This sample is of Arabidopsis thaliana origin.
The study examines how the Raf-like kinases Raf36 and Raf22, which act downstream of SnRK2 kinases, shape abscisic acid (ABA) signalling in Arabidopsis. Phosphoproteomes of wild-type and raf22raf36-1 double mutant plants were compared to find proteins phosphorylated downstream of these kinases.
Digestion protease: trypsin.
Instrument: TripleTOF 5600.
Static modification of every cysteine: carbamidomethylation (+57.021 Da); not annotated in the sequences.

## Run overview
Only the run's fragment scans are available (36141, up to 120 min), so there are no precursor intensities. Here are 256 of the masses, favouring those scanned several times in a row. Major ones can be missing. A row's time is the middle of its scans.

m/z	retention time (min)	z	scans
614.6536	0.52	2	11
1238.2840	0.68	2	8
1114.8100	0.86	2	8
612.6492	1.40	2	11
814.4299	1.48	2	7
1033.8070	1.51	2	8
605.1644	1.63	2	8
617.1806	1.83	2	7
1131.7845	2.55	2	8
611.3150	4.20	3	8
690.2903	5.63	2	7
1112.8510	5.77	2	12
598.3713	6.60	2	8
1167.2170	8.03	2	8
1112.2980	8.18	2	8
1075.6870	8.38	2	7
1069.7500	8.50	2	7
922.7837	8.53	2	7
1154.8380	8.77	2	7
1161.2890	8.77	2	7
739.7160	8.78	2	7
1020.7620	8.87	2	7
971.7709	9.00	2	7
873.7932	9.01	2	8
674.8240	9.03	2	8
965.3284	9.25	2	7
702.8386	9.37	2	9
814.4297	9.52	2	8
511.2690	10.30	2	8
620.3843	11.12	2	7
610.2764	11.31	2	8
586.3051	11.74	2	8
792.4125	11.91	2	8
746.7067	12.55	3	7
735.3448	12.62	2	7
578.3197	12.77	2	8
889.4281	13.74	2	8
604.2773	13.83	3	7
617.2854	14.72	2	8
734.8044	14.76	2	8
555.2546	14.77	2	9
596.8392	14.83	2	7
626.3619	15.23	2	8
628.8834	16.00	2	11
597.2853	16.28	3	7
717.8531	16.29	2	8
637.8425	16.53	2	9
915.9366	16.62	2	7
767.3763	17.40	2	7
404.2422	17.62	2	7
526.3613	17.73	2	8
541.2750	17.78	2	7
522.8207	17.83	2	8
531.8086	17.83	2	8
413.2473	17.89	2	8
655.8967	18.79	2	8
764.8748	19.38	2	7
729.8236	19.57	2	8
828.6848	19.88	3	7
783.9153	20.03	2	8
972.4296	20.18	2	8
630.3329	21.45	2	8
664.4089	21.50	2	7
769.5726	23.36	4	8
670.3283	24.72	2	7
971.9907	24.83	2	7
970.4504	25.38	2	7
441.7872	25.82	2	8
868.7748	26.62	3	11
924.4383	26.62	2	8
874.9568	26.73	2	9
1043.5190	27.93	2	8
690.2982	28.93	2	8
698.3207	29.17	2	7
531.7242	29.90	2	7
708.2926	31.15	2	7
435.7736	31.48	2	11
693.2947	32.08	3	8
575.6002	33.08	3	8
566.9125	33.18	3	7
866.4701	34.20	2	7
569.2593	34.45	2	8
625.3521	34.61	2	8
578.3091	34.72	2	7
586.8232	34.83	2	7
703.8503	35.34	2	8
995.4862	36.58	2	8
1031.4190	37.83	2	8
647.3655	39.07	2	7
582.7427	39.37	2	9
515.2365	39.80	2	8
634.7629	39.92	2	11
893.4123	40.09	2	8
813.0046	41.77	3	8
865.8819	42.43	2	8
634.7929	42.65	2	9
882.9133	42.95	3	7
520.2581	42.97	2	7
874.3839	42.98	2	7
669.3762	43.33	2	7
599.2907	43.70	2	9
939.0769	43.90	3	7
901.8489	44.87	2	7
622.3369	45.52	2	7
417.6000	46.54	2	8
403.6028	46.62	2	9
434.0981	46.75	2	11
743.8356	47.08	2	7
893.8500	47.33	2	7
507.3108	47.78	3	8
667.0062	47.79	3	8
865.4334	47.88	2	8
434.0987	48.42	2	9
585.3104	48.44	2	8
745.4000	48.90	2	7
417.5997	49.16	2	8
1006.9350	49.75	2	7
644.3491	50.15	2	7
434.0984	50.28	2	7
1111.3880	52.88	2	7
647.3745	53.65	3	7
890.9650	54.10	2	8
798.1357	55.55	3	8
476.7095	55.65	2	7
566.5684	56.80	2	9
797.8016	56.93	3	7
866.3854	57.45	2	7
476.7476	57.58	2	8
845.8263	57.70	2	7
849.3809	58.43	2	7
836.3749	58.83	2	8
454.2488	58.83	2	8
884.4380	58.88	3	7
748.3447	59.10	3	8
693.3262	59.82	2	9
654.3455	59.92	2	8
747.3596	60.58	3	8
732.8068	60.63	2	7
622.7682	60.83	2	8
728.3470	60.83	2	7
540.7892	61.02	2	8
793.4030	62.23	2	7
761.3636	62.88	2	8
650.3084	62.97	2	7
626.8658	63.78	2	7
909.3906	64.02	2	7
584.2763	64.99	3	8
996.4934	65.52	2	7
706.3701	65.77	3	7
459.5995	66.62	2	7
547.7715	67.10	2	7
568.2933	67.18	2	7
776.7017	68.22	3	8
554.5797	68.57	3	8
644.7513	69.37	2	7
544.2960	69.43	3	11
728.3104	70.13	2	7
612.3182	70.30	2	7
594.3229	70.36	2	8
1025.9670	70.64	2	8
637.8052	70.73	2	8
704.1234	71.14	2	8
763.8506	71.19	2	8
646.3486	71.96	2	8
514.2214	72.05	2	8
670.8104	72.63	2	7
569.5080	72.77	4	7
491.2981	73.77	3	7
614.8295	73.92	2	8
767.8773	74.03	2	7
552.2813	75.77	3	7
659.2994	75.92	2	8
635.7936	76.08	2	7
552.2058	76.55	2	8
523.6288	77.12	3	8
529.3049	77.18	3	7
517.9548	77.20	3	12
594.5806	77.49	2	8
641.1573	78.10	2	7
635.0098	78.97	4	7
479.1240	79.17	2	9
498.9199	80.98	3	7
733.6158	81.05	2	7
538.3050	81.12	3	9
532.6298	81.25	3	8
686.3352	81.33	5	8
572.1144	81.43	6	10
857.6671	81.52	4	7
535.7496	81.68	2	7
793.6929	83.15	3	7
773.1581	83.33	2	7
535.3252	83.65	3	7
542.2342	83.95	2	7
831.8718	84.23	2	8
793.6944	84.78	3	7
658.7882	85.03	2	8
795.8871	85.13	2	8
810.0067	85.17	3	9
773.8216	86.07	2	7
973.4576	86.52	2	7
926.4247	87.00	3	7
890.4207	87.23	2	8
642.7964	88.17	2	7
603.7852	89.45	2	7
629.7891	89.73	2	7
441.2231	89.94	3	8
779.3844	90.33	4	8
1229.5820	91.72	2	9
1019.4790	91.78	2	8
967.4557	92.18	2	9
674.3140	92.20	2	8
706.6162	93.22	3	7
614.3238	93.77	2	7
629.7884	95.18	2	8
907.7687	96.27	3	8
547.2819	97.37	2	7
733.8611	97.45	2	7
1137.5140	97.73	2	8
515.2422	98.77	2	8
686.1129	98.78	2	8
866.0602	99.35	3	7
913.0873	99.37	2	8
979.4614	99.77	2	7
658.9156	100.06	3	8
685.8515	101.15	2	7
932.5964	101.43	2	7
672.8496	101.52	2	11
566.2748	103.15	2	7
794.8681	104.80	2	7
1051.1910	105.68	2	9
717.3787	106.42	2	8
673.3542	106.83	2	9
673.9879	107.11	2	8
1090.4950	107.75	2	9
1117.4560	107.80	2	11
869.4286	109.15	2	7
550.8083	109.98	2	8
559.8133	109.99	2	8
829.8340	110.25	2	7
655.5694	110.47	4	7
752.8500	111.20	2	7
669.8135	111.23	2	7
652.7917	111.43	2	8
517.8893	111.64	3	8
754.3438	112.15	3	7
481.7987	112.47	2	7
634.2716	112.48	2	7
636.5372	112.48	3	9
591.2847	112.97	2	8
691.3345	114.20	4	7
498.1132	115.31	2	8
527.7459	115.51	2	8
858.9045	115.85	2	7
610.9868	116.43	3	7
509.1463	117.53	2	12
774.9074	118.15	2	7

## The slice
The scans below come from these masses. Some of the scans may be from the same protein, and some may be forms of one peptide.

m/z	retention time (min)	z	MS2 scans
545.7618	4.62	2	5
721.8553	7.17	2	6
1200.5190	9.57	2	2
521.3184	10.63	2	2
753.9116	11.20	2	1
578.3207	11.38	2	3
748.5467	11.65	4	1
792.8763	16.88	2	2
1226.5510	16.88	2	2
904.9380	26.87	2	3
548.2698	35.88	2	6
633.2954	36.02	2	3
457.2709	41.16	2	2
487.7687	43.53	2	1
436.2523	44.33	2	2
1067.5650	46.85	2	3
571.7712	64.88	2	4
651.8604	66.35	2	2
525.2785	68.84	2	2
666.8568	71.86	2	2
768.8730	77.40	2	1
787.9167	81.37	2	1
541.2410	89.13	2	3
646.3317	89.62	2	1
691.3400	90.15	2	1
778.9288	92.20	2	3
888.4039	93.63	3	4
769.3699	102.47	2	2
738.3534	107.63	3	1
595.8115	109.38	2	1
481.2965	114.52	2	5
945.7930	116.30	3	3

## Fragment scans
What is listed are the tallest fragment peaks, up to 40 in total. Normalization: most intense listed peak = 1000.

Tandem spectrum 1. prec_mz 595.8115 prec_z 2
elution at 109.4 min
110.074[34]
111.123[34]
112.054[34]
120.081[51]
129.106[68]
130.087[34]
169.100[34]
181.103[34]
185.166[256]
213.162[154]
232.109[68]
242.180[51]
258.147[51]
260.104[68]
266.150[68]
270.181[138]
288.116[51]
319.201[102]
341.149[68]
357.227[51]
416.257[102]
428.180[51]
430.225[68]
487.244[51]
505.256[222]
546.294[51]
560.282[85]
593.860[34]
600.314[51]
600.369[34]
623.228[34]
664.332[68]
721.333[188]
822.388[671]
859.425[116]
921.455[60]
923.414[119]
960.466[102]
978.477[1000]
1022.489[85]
Likeliest peptide: VIGVTSEGETAK (fairly confident)
Peak labels: 130.09 y1-NH3, 185.17 a2, 213.16 b2, 258.15 internal-GVT, 270.18 b3, 319.20 y3, 430.23 y4-H2O, 487.24 y5-H2O, 505.26 y5, 721.33 y7, 822.39 y8, 921.46 y9, 960.47 y10-H2O, 978.48 y10

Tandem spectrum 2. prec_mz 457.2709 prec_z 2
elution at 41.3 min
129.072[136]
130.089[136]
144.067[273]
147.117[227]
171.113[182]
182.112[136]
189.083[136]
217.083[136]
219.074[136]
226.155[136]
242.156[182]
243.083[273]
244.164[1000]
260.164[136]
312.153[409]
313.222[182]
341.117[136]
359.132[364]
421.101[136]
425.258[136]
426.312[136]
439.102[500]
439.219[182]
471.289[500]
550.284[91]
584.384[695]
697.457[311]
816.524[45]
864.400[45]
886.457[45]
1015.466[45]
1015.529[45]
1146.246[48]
Likeliest peptide: DTIIGAVPK (confident)
Peak labels: 171.11 internal-IG, 189.08 a2, 217.08 b2, 226.16 y2-H2O, 244.16 y2, 312.15 b3-H2O, 471.29 y5, 584.38 y6, 697.46 y7

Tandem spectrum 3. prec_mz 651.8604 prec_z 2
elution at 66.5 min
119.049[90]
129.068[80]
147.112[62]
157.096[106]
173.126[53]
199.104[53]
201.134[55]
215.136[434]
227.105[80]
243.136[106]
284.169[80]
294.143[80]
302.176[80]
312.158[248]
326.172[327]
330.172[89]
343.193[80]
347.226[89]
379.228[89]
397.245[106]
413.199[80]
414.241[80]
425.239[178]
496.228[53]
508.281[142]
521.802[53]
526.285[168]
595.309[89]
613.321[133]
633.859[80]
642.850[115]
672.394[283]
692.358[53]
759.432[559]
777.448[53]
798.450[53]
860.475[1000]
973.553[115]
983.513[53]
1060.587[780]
Likeliest peptide: ELSLTSPEVVTK (confident)
Peak labels: 147.11 y1, 215.14 a2, 227.11 internal-PE, 243.14 b2, 302.18 a3, 312.16 b3-H2O, 326.17 internal-PEV, 330.17 b3, 347.23 y3, 425.24 b4-H2O, 521.80 y10-H2O(2+), 526.29 b5-H2O, 613.32 b6-H2O, 642.85 precursor-H2O(2+), 672.39 y6, 759.43 y7, 860.48 y8, 973.55 y9, 1060.59 y10

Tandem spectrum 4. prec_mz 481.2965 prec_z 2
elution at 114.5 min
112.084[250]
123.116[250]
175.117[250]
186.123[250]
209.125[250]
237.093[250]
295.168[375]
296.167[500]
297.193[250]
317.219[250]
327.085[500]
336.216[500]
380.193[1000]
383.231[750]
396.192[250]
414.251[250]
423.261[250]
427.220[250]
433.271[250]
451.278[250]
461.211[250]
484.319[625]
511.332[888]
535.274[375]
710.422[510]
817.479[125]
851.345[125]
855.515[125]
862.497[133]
Likeliest peptide: no peptide assigned

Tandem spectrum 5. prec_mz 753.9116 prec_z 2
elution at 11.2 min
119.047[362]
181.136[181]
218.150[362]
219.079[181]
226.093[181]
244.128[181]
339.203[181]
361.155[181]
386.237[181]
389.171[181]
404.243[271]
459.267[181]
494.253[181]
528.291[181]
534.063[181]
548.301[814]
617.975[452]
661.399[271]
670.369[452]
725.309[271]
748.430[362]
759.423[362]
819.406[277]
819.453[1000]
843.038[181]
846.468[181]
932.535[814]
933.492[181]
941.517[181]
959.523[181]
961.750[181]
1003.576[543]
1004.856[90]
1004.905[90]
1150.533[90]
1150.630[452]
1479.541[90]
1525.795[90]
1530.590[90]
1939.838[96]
Likeliest peptide: AALTM[Oxidation]ALASIGSSVAK (confident)
Peak labels: 218.15 y2, 219.08 internal-M[Oxidation]A, 339.20 b4-H2O, 386.24 y4-H2O, 404.24 y4, 548.30 y6, 661.40 y7, 670.37 b7-H2O, 748.43 y8, 819.45 y9, 932.54 y10, 941.52 b10-H2O, 959.52 b10, 1003.58 y11, 1150.63 y12

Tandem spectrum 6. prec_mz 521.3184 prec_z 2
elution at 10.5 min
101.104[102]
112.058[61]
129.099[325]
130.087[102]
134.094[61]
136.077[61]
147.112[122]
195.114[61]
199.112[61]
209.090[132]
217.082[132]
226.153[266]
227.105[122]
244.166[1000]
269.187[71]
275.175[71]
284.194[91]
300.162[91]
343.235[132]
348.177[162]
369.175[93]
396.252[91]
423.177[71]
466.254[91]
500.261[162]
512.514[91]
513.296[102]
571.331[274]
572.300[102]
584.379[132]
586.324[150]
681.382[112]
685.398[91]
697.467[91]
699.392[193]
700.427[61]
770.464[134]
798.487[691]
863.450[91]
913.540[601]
Relative to scan 2, the neutral mass is about 128.10 Da heavier. Recurring here: scan 2's y2, y6 and y7.
Likeliest peptide: KDTIIGAVPK (confident)
Peak labels: 130.09 y1-NH3, 147.11 y1, 217.08 internal-DT, 227.11 b2-NH3, 244.17 y2, 343.24 y3, 584.38 y6, 681.38 b7-H2O, 697.47 y7, 699.39 b7, 798.49 b8, 913.54 y9

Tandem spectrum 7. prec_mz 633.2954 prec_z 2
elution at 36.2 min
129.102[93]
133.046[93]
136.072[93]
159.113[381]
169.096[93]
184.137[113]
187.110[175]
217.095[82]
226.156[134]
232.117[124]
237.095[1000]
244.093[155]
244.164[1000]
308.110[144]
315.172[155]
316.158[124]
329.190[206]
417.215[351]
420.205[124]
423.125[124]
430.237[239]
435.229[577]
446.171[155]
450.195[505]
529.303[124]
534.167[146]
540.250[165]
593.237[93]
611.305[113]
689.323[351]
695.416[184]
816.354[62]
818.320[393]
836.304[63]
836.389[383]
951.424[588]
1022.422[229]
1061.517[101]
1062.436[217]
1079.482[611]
Likeliest peptide: SVQDFCVADPK (confident)
Peak labels: 129.10 y1-H2O, 159.11 a2, 169.10 b2-H2O, 187.11 b2, 226.16 y2-H2O, 244.09 internal-QD, 244.16 y2, 315.17 b3, 430.24 y4, 446.17 internal-CVAD, 529.30 y5, 540.25 y9(2+), 689.32 y6, 836.39 y7, 951.42 y8, 1022.42 b9, 1062.44 y9-NH3, 1079.48 y9

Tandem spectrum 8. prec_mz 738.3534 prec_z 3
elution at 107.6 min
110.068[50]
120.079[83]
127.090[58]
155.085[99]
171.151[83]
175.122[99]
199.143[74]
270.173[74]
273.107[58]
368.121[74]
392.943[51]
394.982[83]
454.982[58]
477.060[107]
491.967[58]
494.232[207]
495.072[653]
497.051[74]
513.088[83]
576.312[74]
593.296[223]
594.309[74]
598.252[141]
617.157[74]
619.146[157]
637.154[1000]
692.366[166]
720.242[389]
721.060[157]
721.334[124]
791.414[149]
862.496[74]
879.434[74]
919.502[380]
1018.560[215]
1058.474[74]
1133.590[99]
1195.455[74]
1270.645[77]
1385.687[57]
Likeliest peptide: PGFLM[Oxidation]EHDHDVGAVVVGFDR (leaning); else P[Oxidation]GFLMEHDHDVGAVVVGFDR (doubtful)
Peak labels (top candidate): 110.07 Imm-H, 120.08 Imm-F, 175.12 y1, 368.12 internal-DHD, 494.23 y4, 593.30 y5, 598.25 b10(2+), 692.37 y6, 919.50 y9, 1018.56 y10, 1058.47 y19(2+), 1133.59 y11, 1195.46 b10, 1270.65 y12, 1385.69 y13

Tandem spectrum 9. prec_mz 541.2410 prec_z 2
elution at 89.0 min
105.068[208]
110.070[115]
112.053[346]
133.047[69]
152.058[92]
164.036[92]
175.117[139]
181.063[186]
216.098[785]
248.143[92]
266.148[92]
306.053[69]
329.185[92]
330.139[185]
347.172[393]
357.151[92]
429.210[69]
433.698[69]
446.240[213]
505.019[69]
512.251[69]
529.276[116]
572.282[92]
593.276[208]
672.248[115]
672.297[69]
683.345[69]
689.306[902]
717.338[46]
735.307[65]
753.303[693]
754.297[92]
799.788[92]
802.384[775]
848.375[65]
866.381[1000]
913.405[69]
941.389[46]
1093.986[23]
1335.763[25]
Likeliest peptide: SQICM[Oxidation]VGDR (confident)
Peak labels: 175.12 y1, 216.10 b2, 329.19 b3, 330.14 y3-NH3, 347.17 y3, 429.21 y4-NH3, 433.70 y7(2+), 446.24 y4, 529.28 y5-CH4SO, 593.28 y5, 689.31 y6-CH4SO, 735.31 b6, 753.30 y6, 848.38 y7-H2O, 866.38 y7

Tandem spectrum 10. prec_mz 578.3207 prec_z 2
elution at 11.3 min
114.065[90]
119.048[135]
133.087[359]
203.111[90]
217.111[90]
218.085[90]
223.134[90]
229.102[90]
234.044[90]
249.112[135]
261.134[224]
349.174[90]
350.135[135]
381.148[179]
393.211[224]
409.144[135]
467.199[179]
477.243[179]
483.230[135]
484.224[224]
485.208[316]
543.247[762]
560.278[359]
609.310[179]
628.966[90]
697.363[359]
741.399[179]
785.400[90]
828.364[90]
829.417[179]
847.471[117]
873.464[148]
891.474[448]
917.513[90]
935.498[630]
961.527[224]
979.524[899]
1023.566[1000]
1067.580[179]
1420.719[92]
Likeliest peptide: none found

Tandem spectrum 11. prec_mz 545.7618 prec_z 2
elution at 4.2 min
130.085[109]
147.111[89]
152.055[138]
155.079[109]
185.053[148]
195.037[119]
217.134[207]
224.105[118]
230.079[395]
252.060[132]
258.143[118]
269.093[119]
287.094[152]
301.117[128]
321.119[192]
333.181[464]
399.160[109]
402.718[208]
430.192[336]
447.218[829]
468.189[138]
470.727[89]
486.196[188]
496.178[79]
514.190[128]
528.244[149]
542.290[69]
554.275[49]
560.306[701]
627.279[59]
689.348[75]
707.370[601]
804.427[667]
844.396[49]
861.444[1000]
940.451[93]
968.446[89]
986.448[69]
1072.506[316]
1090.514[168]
Likeliest peptide: DNGPFINGEK (confident)
Peak labels: 130.09 y1-NH3, 147.11 y1, 230.08 b2, 258.14 y2-H2O, 269.09 b3-H2O, 287.09 b3, 301.12 internal-NGE, 333.18 y3, 402.72 y7(2+), 430.19 y4-NH3, 447.22 y4, 514.19 b5-NH3, 542.29 y5-H2O, 560.31 y5, 627.28 b6-NH3, 707.37 y6, 804.43 y7, 861.44 y8, 1090.51 precursor

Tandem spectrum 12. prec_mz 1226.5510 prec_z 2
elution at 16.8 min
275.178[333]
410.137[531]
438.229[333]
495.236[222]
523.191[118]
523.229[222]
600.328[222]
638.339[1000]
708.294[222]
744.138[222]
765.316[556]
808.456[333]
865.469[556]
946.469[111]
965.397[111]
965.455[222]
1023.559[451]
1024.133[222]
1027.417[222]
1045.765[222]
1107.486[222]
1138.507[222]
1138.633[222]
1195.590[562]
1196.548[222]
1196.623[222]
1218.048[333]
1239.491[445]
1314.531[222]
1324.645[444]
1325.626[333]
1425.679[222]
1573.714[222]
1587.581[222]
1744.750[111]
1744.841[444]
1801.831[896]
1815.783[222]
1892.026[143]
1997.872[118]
Likeliest peptide: DFM[Oxidation]IQGGDFTEGN[Deamidated]GTGGISIYGAK (confident)
Peak labels: 410.14 b3, 438.23 y4, 523.23 b4, 638.34 y6, 708.29 b6, 765.32 b7, 808.46 y8, 865.47 y9, 965.46 y20(2+), 1023.56 y11, 1027.42 b9, 1195.59 y13, 1218.05 precursor-NH3(2+), 1239.49 b11-H2O, 1314.53 b12, 1324.65 y14, 1425.68 y15, 1801.83 y19, 1997.87 b20-NH3

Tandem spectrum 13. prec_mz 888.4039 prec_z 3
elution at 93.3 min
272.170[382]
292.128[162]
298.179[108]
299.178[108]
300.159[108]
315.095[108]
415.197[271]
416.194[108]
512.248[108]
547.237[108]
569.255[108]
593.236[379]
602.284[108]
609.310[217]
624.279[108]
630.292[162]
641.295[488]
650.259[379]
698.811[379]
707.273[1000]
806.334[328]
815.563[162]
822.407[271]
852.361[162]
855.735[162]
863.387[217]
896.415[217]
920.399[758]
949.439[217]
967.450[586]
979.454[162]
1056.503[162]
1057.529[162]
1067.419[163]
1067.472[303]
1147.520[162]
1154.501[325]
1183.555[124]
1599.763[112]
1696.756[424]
Likeliest peptide: AQNTPEPASAPANM[Oxidation]LSFGGVGGPGS[Phospho]PR (confident)
Peak labels: 272.17 y2, 292.13 internal-SFG, 415.20 b4, 512.25 b5, 609.31 y7-H3PO4, 630.29 internal-PANM[Oxidation]LS, 641.30 b6, 650.26 y6, 698.81 y14-H2O(2+), 855.74 precursor-H3PO4(3+), 863.39 y9, 896.42 b9, 920.40 y10, 949.44 b10-H2O, 967.45 b10, 1067.47 y11, 1154.50 y12, 1183.56 y25-H3PO4(2+), 1696.76 y17

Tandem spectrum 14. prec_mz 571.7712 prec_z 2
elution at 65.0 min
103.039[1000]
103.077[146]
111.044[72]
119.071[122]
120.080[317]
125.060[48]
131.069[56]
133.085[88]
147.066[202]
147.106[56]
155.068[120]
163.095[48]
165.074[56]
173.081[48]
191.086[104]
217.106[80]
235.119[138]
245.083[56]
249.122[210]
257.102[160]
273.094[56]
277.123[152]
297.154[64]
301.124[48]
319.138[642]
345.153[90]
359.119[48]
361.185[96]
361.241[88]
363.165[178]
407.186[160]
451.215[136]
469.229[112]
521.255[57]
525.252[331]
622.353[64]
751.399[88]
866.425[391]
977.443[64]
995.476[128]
Likeliest peptide: FEDENFTLK (confident)
Peak labels: 120.08 Imm-F, 249.12 a2, 277.12 b2, 345.15 internal-NFT-H2O, 359.12 internal-DEN, 361.24 y3, 363.17 internal-NFT, 622.35 y5, 751.40 y6, 866.43 y7, 977.44 y8-H2O, 995.48 y8

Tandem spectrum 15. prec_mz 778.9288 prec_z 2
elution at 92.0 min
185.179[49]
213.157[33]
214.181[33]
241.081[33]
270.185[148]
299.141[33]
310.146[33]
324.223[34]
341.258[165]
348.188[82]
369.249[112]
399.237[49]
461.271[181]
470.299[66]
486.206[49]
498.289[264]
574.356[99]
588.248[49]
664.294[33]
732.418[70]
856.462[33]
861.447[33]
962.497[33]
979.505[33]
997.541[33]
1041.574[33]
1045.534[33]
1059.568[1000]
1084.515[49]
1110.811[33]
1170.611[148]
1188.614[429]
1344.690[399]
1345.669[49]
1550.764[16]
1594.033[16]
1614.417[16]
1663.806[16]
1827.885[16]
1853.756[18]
Likeliest peptide: VIGVEPTESAILSGGK (confident)
Peak labels: 213.16 b2, 270.19 b3, 348.19 y4, 369.25 b4, 461.27 y5, 470.30 a5, 498.29 b5, 574.36 y6, 732.42 y8, 962.50 y10, 1041.57 y11-H2O, 1059.57 y11, 1170.61 y12-H2O, 1188.61 y12, 1344.69 y14

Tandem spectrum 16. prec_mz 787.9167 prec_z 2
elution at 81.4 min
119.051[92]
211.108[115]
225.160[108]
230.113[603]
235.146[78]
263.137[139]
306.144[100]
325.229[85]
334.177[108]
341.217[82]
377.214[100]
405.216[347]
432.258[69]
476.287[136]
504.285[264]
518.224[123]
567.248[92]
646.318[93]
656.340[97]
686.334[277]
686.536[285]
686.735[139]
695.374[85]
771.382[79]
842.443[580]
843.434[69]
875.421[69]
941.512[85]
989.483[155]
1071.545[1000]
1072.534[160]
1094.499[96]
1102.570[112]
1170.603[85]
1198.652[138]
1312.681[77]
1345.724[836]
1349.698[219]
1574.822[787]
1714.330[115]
Likeliest peptide: VYAAVPVKPSDAFPN (confident)
Peak labels: 230.11 y2, 235.15 a2, 263.14 b2, 306.14 internal-YAA, 334.18 b3, 405.22 b4, 476.29 a5, 504.29 b5, 518.22 internal-PSDAF, 875.42 y8, 1071.55 y10, 1170.60 y11, 1198.65 b12, 1312.68 y13, 1345.72 b13, 1574.82 precursor

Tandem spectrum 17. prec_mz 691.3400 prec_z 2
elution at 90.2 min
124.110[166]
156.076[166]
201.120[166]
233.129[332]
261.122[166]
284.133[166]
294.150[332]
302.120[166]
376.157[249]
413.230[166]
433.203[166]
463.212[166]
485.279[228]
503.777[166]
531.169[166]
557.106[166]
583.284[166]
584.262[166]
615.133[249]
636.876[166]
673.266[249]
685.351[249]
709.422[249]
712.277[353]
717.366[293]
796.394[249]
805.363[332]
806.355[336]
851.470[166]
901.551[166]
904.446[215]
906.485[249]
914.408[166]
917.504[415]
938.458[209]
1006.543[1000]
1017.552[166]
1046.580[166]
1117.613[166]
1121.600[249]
Likeliest peptide: M[Oxidation]IDPLVNDLAQH (confident)
Peak labels: 156.08 y1, 233.13 a2, 261.12 b2, 284.13 y2, 376.16 b3, 503.78 y9(2+), 583.28 y5, 685.35 b6, 796.39 y7, 1006.54 y9

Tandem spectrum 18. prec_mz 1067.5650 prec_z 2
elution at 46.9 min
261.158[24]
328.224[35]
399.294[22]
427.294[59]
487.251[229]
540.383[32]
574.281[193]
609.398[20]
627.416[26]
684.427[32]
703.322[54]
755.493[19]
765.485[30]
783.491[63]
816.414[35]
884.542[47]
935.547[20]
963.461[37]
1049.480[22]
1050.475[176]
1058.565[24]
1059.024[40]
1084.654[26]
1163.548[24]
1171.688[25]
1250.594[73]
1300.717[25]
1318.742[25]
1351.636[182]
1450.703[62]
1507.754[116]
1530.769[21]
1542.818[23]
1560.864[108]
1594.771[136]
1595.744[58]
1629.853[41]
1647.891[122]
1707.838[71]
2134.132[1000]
Likeliest peptide: TLLVLSGVTSISM[Oxidation]LESPENK (confident)
Peak labels: 261.16 y2, 328.22 b3, 399.29 a4, 427.29 b4, 487.25 y4, 540.38 b5, 574.28 y5, 609.40 b6-H2O, 627.42 b6, 684.43 b7, 703.32 y6, 765.49 b8-H2O, 783.49 b8, 816.41 y7, 884.54 b9, 963.46 y8, 1050.48 y9, 1058.57 precursor-H2O(2+), 1084.65 b11, 1163.55 y10, 1171.69 b12, 1250.59 y11, 1300.72 b13-H2O, 1318.74 b13, 1351.64 y12, 1450.70 y13, 1507.75 y14, 1530.77 y15-CH4SO, 1542.82 b15-H2O, 1560.86 b15, 1594.77 y15, 1629.85 b16-H2O, 1647.89 b16, 1707.84 y16, 2134.13 precursor

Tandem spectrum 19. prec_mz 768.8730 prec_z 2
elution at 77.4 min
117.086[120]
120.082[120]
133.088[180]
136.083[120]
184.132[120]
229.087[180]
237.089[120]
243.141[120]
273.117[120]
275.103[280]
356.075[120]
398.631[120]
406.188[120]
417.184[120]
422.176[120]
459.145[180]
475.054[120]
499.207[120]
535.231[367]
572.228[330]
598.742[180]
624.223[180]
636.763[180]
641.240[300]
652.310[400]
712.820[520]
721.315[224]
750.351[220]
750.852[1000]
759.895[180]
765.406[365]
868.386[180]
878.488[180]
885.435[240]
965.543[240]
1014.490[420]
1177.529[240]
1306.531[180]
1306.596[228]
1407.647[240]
Likeliest peptide: DDNNLSLIEYELV (confident)
Peak labels: 459.15 b4, 572.23 b5, 641.24 b6-H2O, 652.31 y5, 765.41 y6, 878.49 y7, 885.44 b8, 1014.49 b9, 1177.53 b10, 1306.60 b11

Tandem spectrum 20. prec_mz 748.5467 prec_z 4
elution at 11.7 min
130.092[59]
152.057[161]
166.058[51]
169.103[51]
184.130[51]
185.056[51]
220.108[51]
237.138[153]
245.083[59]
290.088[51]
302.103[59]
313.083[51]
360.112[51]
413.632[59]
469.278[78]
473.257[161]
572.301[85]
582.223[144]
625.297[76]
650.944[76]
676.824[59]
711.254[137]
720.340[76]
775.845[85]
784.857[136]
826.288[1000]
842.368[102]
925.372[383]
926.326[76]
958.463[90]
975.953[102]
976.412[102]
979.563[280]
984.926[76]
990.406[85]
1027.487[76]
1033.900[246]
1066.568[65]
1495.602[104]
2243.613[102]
Likeliest peptide: VHDDDEDVSS[Phospho]EDENETHNSNAVYYK (leaning); else VHDDDEDVS[Phospho]SEDENETHNSNAVYYK (doubtful)
Peak labels (top candidate): 237.14 b2, 572.30 y4, 582.22 b5, 711.25 b6, 720.34 y12(2+), 775.85 y13-H2O(2+), 784.86 y13(2+), 826.29 b7, 842.37 y14(2+), 925.37 b8, 958.46 y8, 984.93 y17-H3PO4(2+), 990.41 y16(2+), 1033.90 y17(2+)

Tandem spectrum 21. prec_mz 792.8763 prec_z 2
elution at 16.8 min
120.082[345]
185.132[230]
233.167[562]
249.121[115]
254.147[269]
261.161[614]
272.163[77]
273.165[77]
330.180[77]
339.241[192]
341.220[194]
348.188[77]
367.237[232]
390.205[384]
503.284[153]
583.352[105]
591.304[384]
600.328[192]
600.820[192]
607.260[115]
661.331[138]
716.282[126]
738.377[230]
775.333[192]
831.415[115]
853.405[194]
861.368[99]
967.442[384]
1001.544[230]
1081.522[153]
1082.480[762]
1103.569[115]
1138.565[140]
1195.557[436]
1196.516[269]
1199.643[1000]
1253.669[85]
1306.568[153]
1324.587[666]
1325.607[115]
Likeliest peptide: IFEIDNDFSDLEK (confident)
Peak labels: 120.08 Imm-F, 233.17 a2, 261.16 b2, 390.21 b3, 503.28 b4, 591.30 y5, 738.38 y6, 853.41 y7, 967.44 y8, 1082.48 y9, 1195.56 y10, 1196.52 b10, 1306.57 y11-H2O, 1324.59 y11

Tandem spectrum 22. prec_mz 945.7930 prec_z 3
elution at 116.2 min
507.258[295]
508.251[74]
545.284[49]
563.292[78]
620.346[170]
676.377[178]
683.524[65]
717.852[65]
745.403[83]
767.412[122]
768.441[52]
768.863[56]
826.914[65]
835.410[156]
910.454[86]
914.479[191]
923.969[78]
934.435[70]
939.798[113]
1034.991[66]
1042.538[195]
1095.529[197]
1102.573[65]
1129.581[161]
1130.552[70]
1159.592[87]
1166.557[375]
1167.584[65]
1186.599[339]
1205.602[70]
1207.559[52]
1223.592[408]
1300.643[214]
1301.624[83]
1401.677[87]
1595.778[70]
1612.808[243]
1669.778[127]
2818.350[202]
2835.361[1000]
Likeliest peptide: HTGPGILSM[Oxidation]ANAGPNTNGSQFFICTVK (confident)
Peak labels: 507.26 y4, 545.28 b6-H2O, 563.29 b6, 620.35 y5, 676.38 b7, 717.85 b15(2+), 745.40 b8-H2O, 767.41 y6, 835.41 y15(2+), 910.45 b9, 914.48 y7, 939.80 precursor-H2O(3+), 1034.99 b21(2+), 1042.54 y8, 1095.53 b11, 1102.57 b12-CH4SO, 1129.58 y9, 1159.59 b13-CH4SO, 1166.56 b12, 1186.60 y10, 1223.59 b13, 1300.64 y11, 1401.68 y12, 1595.78 y14-NH3, 1612.81 y14, 1669.78 y15, 2835.36 precursor

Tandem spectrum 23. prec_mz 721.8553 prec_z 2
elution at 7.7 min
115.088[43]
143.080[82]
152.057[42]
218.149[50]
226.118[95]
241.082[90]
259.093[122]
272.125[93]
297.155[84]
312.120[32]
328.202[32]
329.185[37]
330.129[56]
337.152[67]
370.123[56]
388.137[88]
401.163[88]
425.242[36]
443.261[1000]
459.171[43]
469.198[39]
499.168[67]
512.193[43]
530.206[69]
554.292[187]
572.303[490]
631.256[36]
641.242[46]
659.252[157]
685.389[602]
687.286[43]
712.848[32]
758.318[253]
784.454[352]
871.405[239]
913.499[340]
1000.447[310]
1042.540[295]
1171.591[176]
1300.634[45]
Likeliest peptide: AAEEEEVIEPQAK (confident)
Peak labels: 115.09 a2, 143.08 b2, 218.15 y2, 226.12 internal-PQ, 241.08 internal-EE-H2O, 259.09 internal-EE, 272.13 b3, 297.16 internal-PQA, 312.12 internal-AEE-H2O, 329.19 y3-NH3, 330.13 internal-AEE, 370.12 internal-EEE-H2O, 388.14 internal-EEE, 401.16 b4, 443.26 y4, 459.17 internal-AEEE, 512.19 b5-H2O, 530.21 b5, 554.29 y5-H2O, 572.30 y5, 631.26 a6, 641.24 b6-H2O, 659.25 b6, 685.39 y6, 712.85 precursor-H2O(2+), 758.32 b7, 784.45 y7, 871.41 b8, 913.50 y8, 1000.45 b9, 1042.54 y9, 1171.59 y10, 1300.63 y11

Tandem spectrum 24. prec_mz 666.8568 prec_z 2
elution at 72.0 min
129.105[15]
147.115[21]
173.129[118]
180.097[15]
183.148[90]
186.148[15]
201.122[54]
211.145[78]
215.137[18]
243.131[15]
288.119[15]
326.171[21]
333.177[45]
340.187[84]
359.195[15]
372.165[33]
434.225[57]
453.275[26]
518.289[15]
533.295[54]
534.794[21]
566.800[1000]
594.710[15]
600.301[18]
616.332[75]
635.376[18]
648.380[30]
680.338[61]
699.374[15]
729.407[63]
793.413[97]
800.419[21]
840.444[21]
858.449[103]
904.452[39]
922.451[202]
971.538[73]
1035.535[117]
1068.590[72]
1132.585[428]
Likeliest peptide: TVPLEIM[Oxidation]VTGEK (confident)
Peak labels: 147.12 y1, 173.13 a2, 183.15 internal-PL-CO, 201.12 b2, 211.15 internal-PL, 288.12 internal-TGE, 333.18 y3, 340.19 internal-PLE, 434.23 y4, 533.30 y5, 566.80 y10(2+), 616.33 y11(2+), 635.38 b6-H2O, 680.34 y6, 699.37 internal-PLEIM[Oxidation]V, 793.41 y7, 800.42 b7, 904.45 y8-H2O, 922.45 y8, 971.54 y9-CH4SO, 1035.54 y9, 1068.59 y10-CH4SO, 1132.59 y10

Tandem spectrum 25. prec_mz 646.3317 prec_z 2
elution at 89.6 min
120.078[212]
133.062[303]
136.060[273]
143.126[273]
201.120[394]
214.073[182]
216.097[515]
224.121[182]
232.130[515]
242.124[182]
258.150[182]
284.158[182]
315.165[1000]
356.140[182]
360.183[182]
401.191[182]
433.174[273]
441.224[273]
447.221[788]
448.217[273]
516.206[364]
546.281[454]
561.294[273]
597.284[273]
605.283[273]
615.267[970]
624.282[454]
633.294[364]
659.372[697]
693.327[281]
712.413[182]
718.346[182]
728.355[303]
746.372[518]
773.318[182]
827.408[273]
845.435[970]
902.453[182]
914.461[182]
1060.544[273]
Likeliest peptide: DLGM[Oxidation]TVLVSQVN (confident)
Peak labels: 133.06 y1, 201.12 a2, 216.10 internal-SQ, 232.13 y2, 258.15 a3, 315.17 internal-VSQ, 360.18 y3, 433.17 b4, 447.22 y4, 516.21 b5-H2O, 546.28 y5, 633.29 b6, 659.37 y6, 728.36 b7-H2O, 746.37 b7, 845.44 b8, 914.46 b9-H2O, 1060.54 b10

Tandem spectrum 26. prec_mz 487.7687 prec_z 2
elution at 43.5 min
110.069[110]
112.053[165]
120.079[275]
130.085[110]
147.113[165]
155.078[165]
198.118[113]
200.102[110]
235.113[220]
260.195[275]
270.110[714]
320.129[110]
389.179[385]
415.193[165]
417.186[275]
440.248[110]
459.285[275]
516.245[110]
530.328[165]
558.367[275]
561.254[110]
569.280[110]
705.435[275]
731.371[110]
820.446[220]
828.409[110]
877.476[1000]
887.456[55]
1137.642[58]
Likeliest peptide: PGDFVAQIK (confident)
Peak labels: 120.08 Imm-F, 130.09 y1-NH3, 147.11 y1, 200.10 internal-AQ, 260.20 y2, 270.11 b3, 459.29 y4, 516.25 b5, 558.37 y5, 569.28 b6-H2O, 705.44 y6, 820.45 y7, 828.41 b8, 877.48 y8

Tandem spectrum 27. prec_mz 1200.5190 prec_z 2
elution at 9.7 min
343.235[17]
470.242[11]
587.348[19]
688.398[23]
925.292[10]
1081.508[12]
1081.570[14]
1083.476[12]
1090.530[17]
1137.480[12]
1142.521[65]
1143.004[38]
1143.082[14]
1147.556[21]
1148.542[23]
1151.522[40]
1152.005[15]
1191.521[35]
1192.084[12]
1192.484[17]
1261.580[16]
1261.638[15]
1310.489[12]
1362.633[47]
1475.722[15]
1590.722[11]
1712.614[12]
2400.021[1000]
Likeliest peptide: FSSS[Phospho]SSFDLTNGGSEETPFPVK (doubtful); else FSSSSS[Phospho]FDLTNGGSEETPFPVK (doubtful); else FSSSS[Phospho]SFDLTNGGSEETPFPVK (doubtful); else FSS[Phospho]SSSFDLTNGGSEETPFPVK (doubtful)
Peak labels (top candidate): 343.24 y3, 587.35 y5, 688.40 y6, 925.29 b8, 1083.48 y20(2+), 1090.53 y10, 1147.56 y11, 1151.52 precursor-H3PO4(2+), 1191.52 precursor-H2O(2+), 1261.58 y12, 1310.49 b12, 1362.63 y13, 1475.72 y14, 1712.61 b16, 2400.02 precursor

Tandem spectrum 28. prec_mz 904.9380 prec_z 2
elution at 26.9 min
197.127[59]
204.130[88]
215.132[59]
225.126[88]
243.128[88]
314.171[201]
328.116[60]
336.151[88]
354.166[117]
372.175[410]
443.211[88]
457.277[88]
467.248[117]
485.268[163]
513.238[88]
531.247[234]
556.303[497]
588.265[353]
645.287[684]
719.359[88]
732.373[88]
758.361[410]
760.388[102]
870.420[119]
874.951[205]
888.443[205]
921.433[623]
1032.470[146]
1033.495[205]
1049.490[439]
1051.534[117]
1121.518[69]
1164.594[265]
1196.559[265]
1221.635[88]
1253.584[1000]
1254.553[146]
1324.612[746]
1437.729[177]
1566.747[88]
Likeliest peptide: ELELAGFQYLGGPDDGK (confident)
Peak labels: 225.13 b2-H2O, 314.17 internal-ELA, 328.12 internal-PDD, 354.17 b3-H2O, 372.18 b3, 467.25 b4-H2O, 485.27 b4, 513.24 y5-H2O, 531.25 y5, 556.30 b5, 588.27 y6, 645.29 y7, 719.36 y14(2+), 758.36 y8, 760.39 b7, 870.42 b8-H2O, 888.44 b8, 921.43 y9, 1032.47 y10-NH3, 1033.50 b9-H2O, 1049.49 y10, 1164.59 b10, 1196.56 y11, 1221.64 b11, 1253.58 y12, 1324.61 y13, 1437.73 y14, 1566.75 y15

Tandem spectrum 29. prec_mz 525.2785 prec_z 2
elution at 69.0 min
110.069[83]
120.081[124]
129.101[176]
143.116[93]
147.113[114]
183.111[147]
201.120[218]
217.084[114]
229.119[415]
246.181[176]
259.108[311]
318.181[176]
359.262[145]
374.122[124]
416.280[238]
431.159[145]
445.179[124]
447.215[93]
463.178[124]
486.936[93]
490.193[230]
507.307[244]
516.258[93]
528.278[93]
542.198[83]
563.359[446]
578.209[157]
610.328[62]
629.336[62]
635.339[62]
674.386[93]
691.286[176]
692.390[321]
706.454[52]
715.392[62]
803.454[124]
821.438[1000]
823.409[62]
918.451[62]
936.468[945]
Likeliest peptide: LDEEFGIVK (confident)
Peak labels: 120.08 Imm-F, 129.10 y1-H2O, 147.11 y1, 201.12 a2, 229.12 b2, 246.18 y2, 318.18 internal-FGI, 359.26 y3, 416.28 y4, 463.18 internal-EEFG, 563.36 y5, 674.39 y6-H2O, 691.29 b6, 692.39 y6, 821.44 y7, 918.45 y8-H2O, 936.47 y8

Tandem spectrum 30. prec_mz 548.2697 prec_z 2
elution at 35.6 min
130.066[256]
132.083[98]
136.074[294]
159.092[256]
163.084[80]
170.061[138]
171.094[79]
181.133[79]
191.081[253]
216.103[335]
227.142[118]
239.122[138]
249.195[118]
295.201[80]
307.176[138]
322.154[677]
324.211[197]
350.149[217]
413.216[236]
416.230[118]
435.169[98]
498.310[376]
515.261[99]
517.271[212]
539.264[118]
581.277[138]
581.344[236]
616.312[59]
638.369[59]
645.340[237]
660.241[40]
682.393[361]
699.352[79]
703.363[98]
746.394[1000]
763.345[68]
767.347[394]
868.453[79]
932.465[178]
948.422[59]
Likeliest peptide: unknown

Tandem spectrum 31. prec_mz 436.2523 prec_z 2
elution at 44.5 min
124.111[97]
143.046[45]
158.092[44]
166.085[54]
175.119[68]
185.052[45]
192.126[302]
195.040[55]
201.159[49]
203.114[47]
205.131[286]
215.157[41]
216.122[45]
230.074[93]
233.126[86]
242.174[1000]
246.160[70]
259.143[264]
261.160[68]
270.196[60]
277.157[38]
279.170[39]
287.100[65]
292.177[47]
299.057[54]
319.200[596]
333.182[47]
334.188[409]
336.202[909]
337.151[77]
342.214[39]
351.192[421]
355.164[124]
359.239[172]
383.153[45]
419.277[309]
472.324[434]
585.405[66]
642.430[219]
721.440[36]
Likeliest peptide: NGDLLIAR (fairly confident); else NDGLLIAR (doubtful)
Peak labels (top candidate): 158.09 y1-NH3, 175.12 y1, 246.16 y2, 287.10 b3, 342.21 y3-NH3, 359.24 y3, 383.15 b4-NH3, 472.32 y4, 585.41 y5

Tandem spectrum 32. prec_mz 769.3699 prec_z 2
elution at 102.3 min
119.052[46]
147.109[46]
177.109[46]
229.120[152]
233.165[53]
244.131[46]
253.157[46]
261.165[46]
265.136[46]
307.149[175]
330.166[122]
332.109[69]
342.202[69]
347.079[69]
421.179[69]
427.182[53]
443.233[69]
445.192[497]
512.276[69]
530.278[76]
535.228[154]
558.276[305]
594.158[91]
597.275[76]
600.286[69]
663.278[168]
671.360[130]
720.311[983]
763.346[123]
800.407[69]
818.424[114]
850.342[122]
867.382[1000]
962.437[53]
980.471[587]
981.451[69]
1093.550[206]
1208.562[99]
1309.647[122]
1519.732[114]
Likeliest peptide: LDTDILFGQNGGCK (confident)
Peak labels: 229.12 b2, 307.15 y2, 330.17 b3, 332.11 internal-DTD, 342.20 internal-DIL, 421.18 y4, 427.18 b4-H2O, 445.19 b4, 530.28 a5, 535.23 y5, 558.28 b5, 663.28 y6, 671.36 b6, 720.31 y7, 800.41 b7-H2O, 818.42 b7, 850.34 y8-NH3, 867.38 y8, 980.47 y9, 1093.55 y10, 1208.56 y11

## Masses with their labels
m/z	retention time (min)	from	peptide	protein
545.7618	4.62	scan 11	DNGPFINGEK	DHAR3
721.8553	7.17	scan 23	AAEEEEVIEPQAK	CYP20-3
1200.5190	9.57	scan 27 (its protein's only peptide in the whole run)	FSSS[Phospho]SSFDLTNGGSEETPFPVK (only a guess)	EIF(ISO)4G2, if the peptide is right (rests on one peptide)
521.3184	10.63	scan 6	KDTIIGAVPK	TRXM2
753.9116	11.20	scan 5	AALTM[Oxidation]ALASIGSSVAK	TUFA
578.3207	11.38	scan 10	unknown	-
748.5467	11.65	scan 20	VHDDDEDVSS[Phospho]EDENETHNSNAVYYK (site uncertain)	NIA2
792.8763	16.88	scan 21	IFEIDNDFSDLEK	accD
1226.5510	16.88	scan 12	DFM[Oxidation]IQGGDFTEGN[Deamidated]GTGGISIYGAK	CYP20-3
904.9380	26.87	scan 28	ELELAGFQYLGGPDDGK	PGLP1B (or a close relative)
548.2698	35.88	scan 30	unknown	-
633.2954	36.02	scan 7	SVQDFCVADPK	GER3
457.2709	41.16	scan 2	DTIIGAVPK	TRXM2
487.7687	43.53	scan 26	PGDFVAQIK	EBP1
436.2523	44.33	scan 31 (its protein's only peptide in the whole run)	NGDLLIAR	GLV9 (rests on one peptide)
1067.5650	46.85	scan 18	TLLVLSGVTSISM[Oxidation]LESPENK	PGLP1B
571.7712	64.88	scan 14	FEDENFTLK	CYP20-3
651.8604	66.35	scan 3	ELSLTSPEVVTK	EBP1
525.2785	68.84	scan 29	LDEEFGIVK	GAPB
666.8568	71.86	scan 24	TVPLEIM[Oxidation]VTGEK	CYP38
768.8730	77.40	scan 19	DDNNLSLIEYELV	F20B24.1 (Q9SGZ2)
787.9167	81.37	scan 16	VYAAVPVKPSDAFPN	At5g19510
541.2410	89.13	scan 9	SQICM[Oxidation]VGDR	PGLP1B (or a close relative)
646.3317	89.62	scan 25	DLGM[Oxidation]TVLVSQVN	TS1
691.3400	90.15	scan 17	M[Oxidation]IDPLVNDLAQH	TRXM2
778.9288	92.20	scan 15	VIGVEPTESAILSGGK	OASB
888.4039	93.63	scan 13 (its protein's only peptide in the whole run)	AQNTPEPASAPANM[Oxidation]LSFGGVGGPGS[Phospho]PR	AHL13 (rests on one peptide)
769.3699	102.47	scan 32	LDTDILFGQNGGCK	PGLP1B (or a close relative)
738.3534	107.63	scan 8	PGFLM[Oxidation]EHDHDVGAVVVGFDR (site uncertain)	PGLP1B (or a close relative)
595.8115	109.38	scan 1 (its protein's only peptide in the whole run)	VIGVTSEGETAK	GDI2 (rests on one peptide)
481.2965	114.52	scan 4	unknown	-
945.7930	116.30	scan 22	HTGPGILSM[Oxidation]ANAGPNTNGSQFFICTVK	CYP20-3

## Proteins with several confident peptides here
- Scans 2, 6 and 17: 3 peptides of Thioredoxin M2, chloroplastic (TRXM2, Q9SEU8). These scans cover residues 115-126 and 165-174 of its 186 residues.
- Scans 3 and 26: 2 peptides of ERBB-3 BINDING PROTEIN 1 (EBP1, Q96327). These scans cover residues 11-22 and 309-317 of its 392 residues.
- Scans 8, 9, 18, 28 and 32: 5 peptides of Phosphoglycolate phosphatase 1B, chloroplastic (PGLP1B, P0DKC4). These scans cover residues 177-193, 200-219 and 299-341 of its 362 residues. 4 of the peptides could also come from a close relative.
- Scans 12, 14, 22 and 23: 4 peptides of Peptidyl-prolyl cis-trans isomerase CYP20-3, chloroplastic (CYP20-3, P34791). These scans cover residues 80-92 and 150-209 of its 260 residues.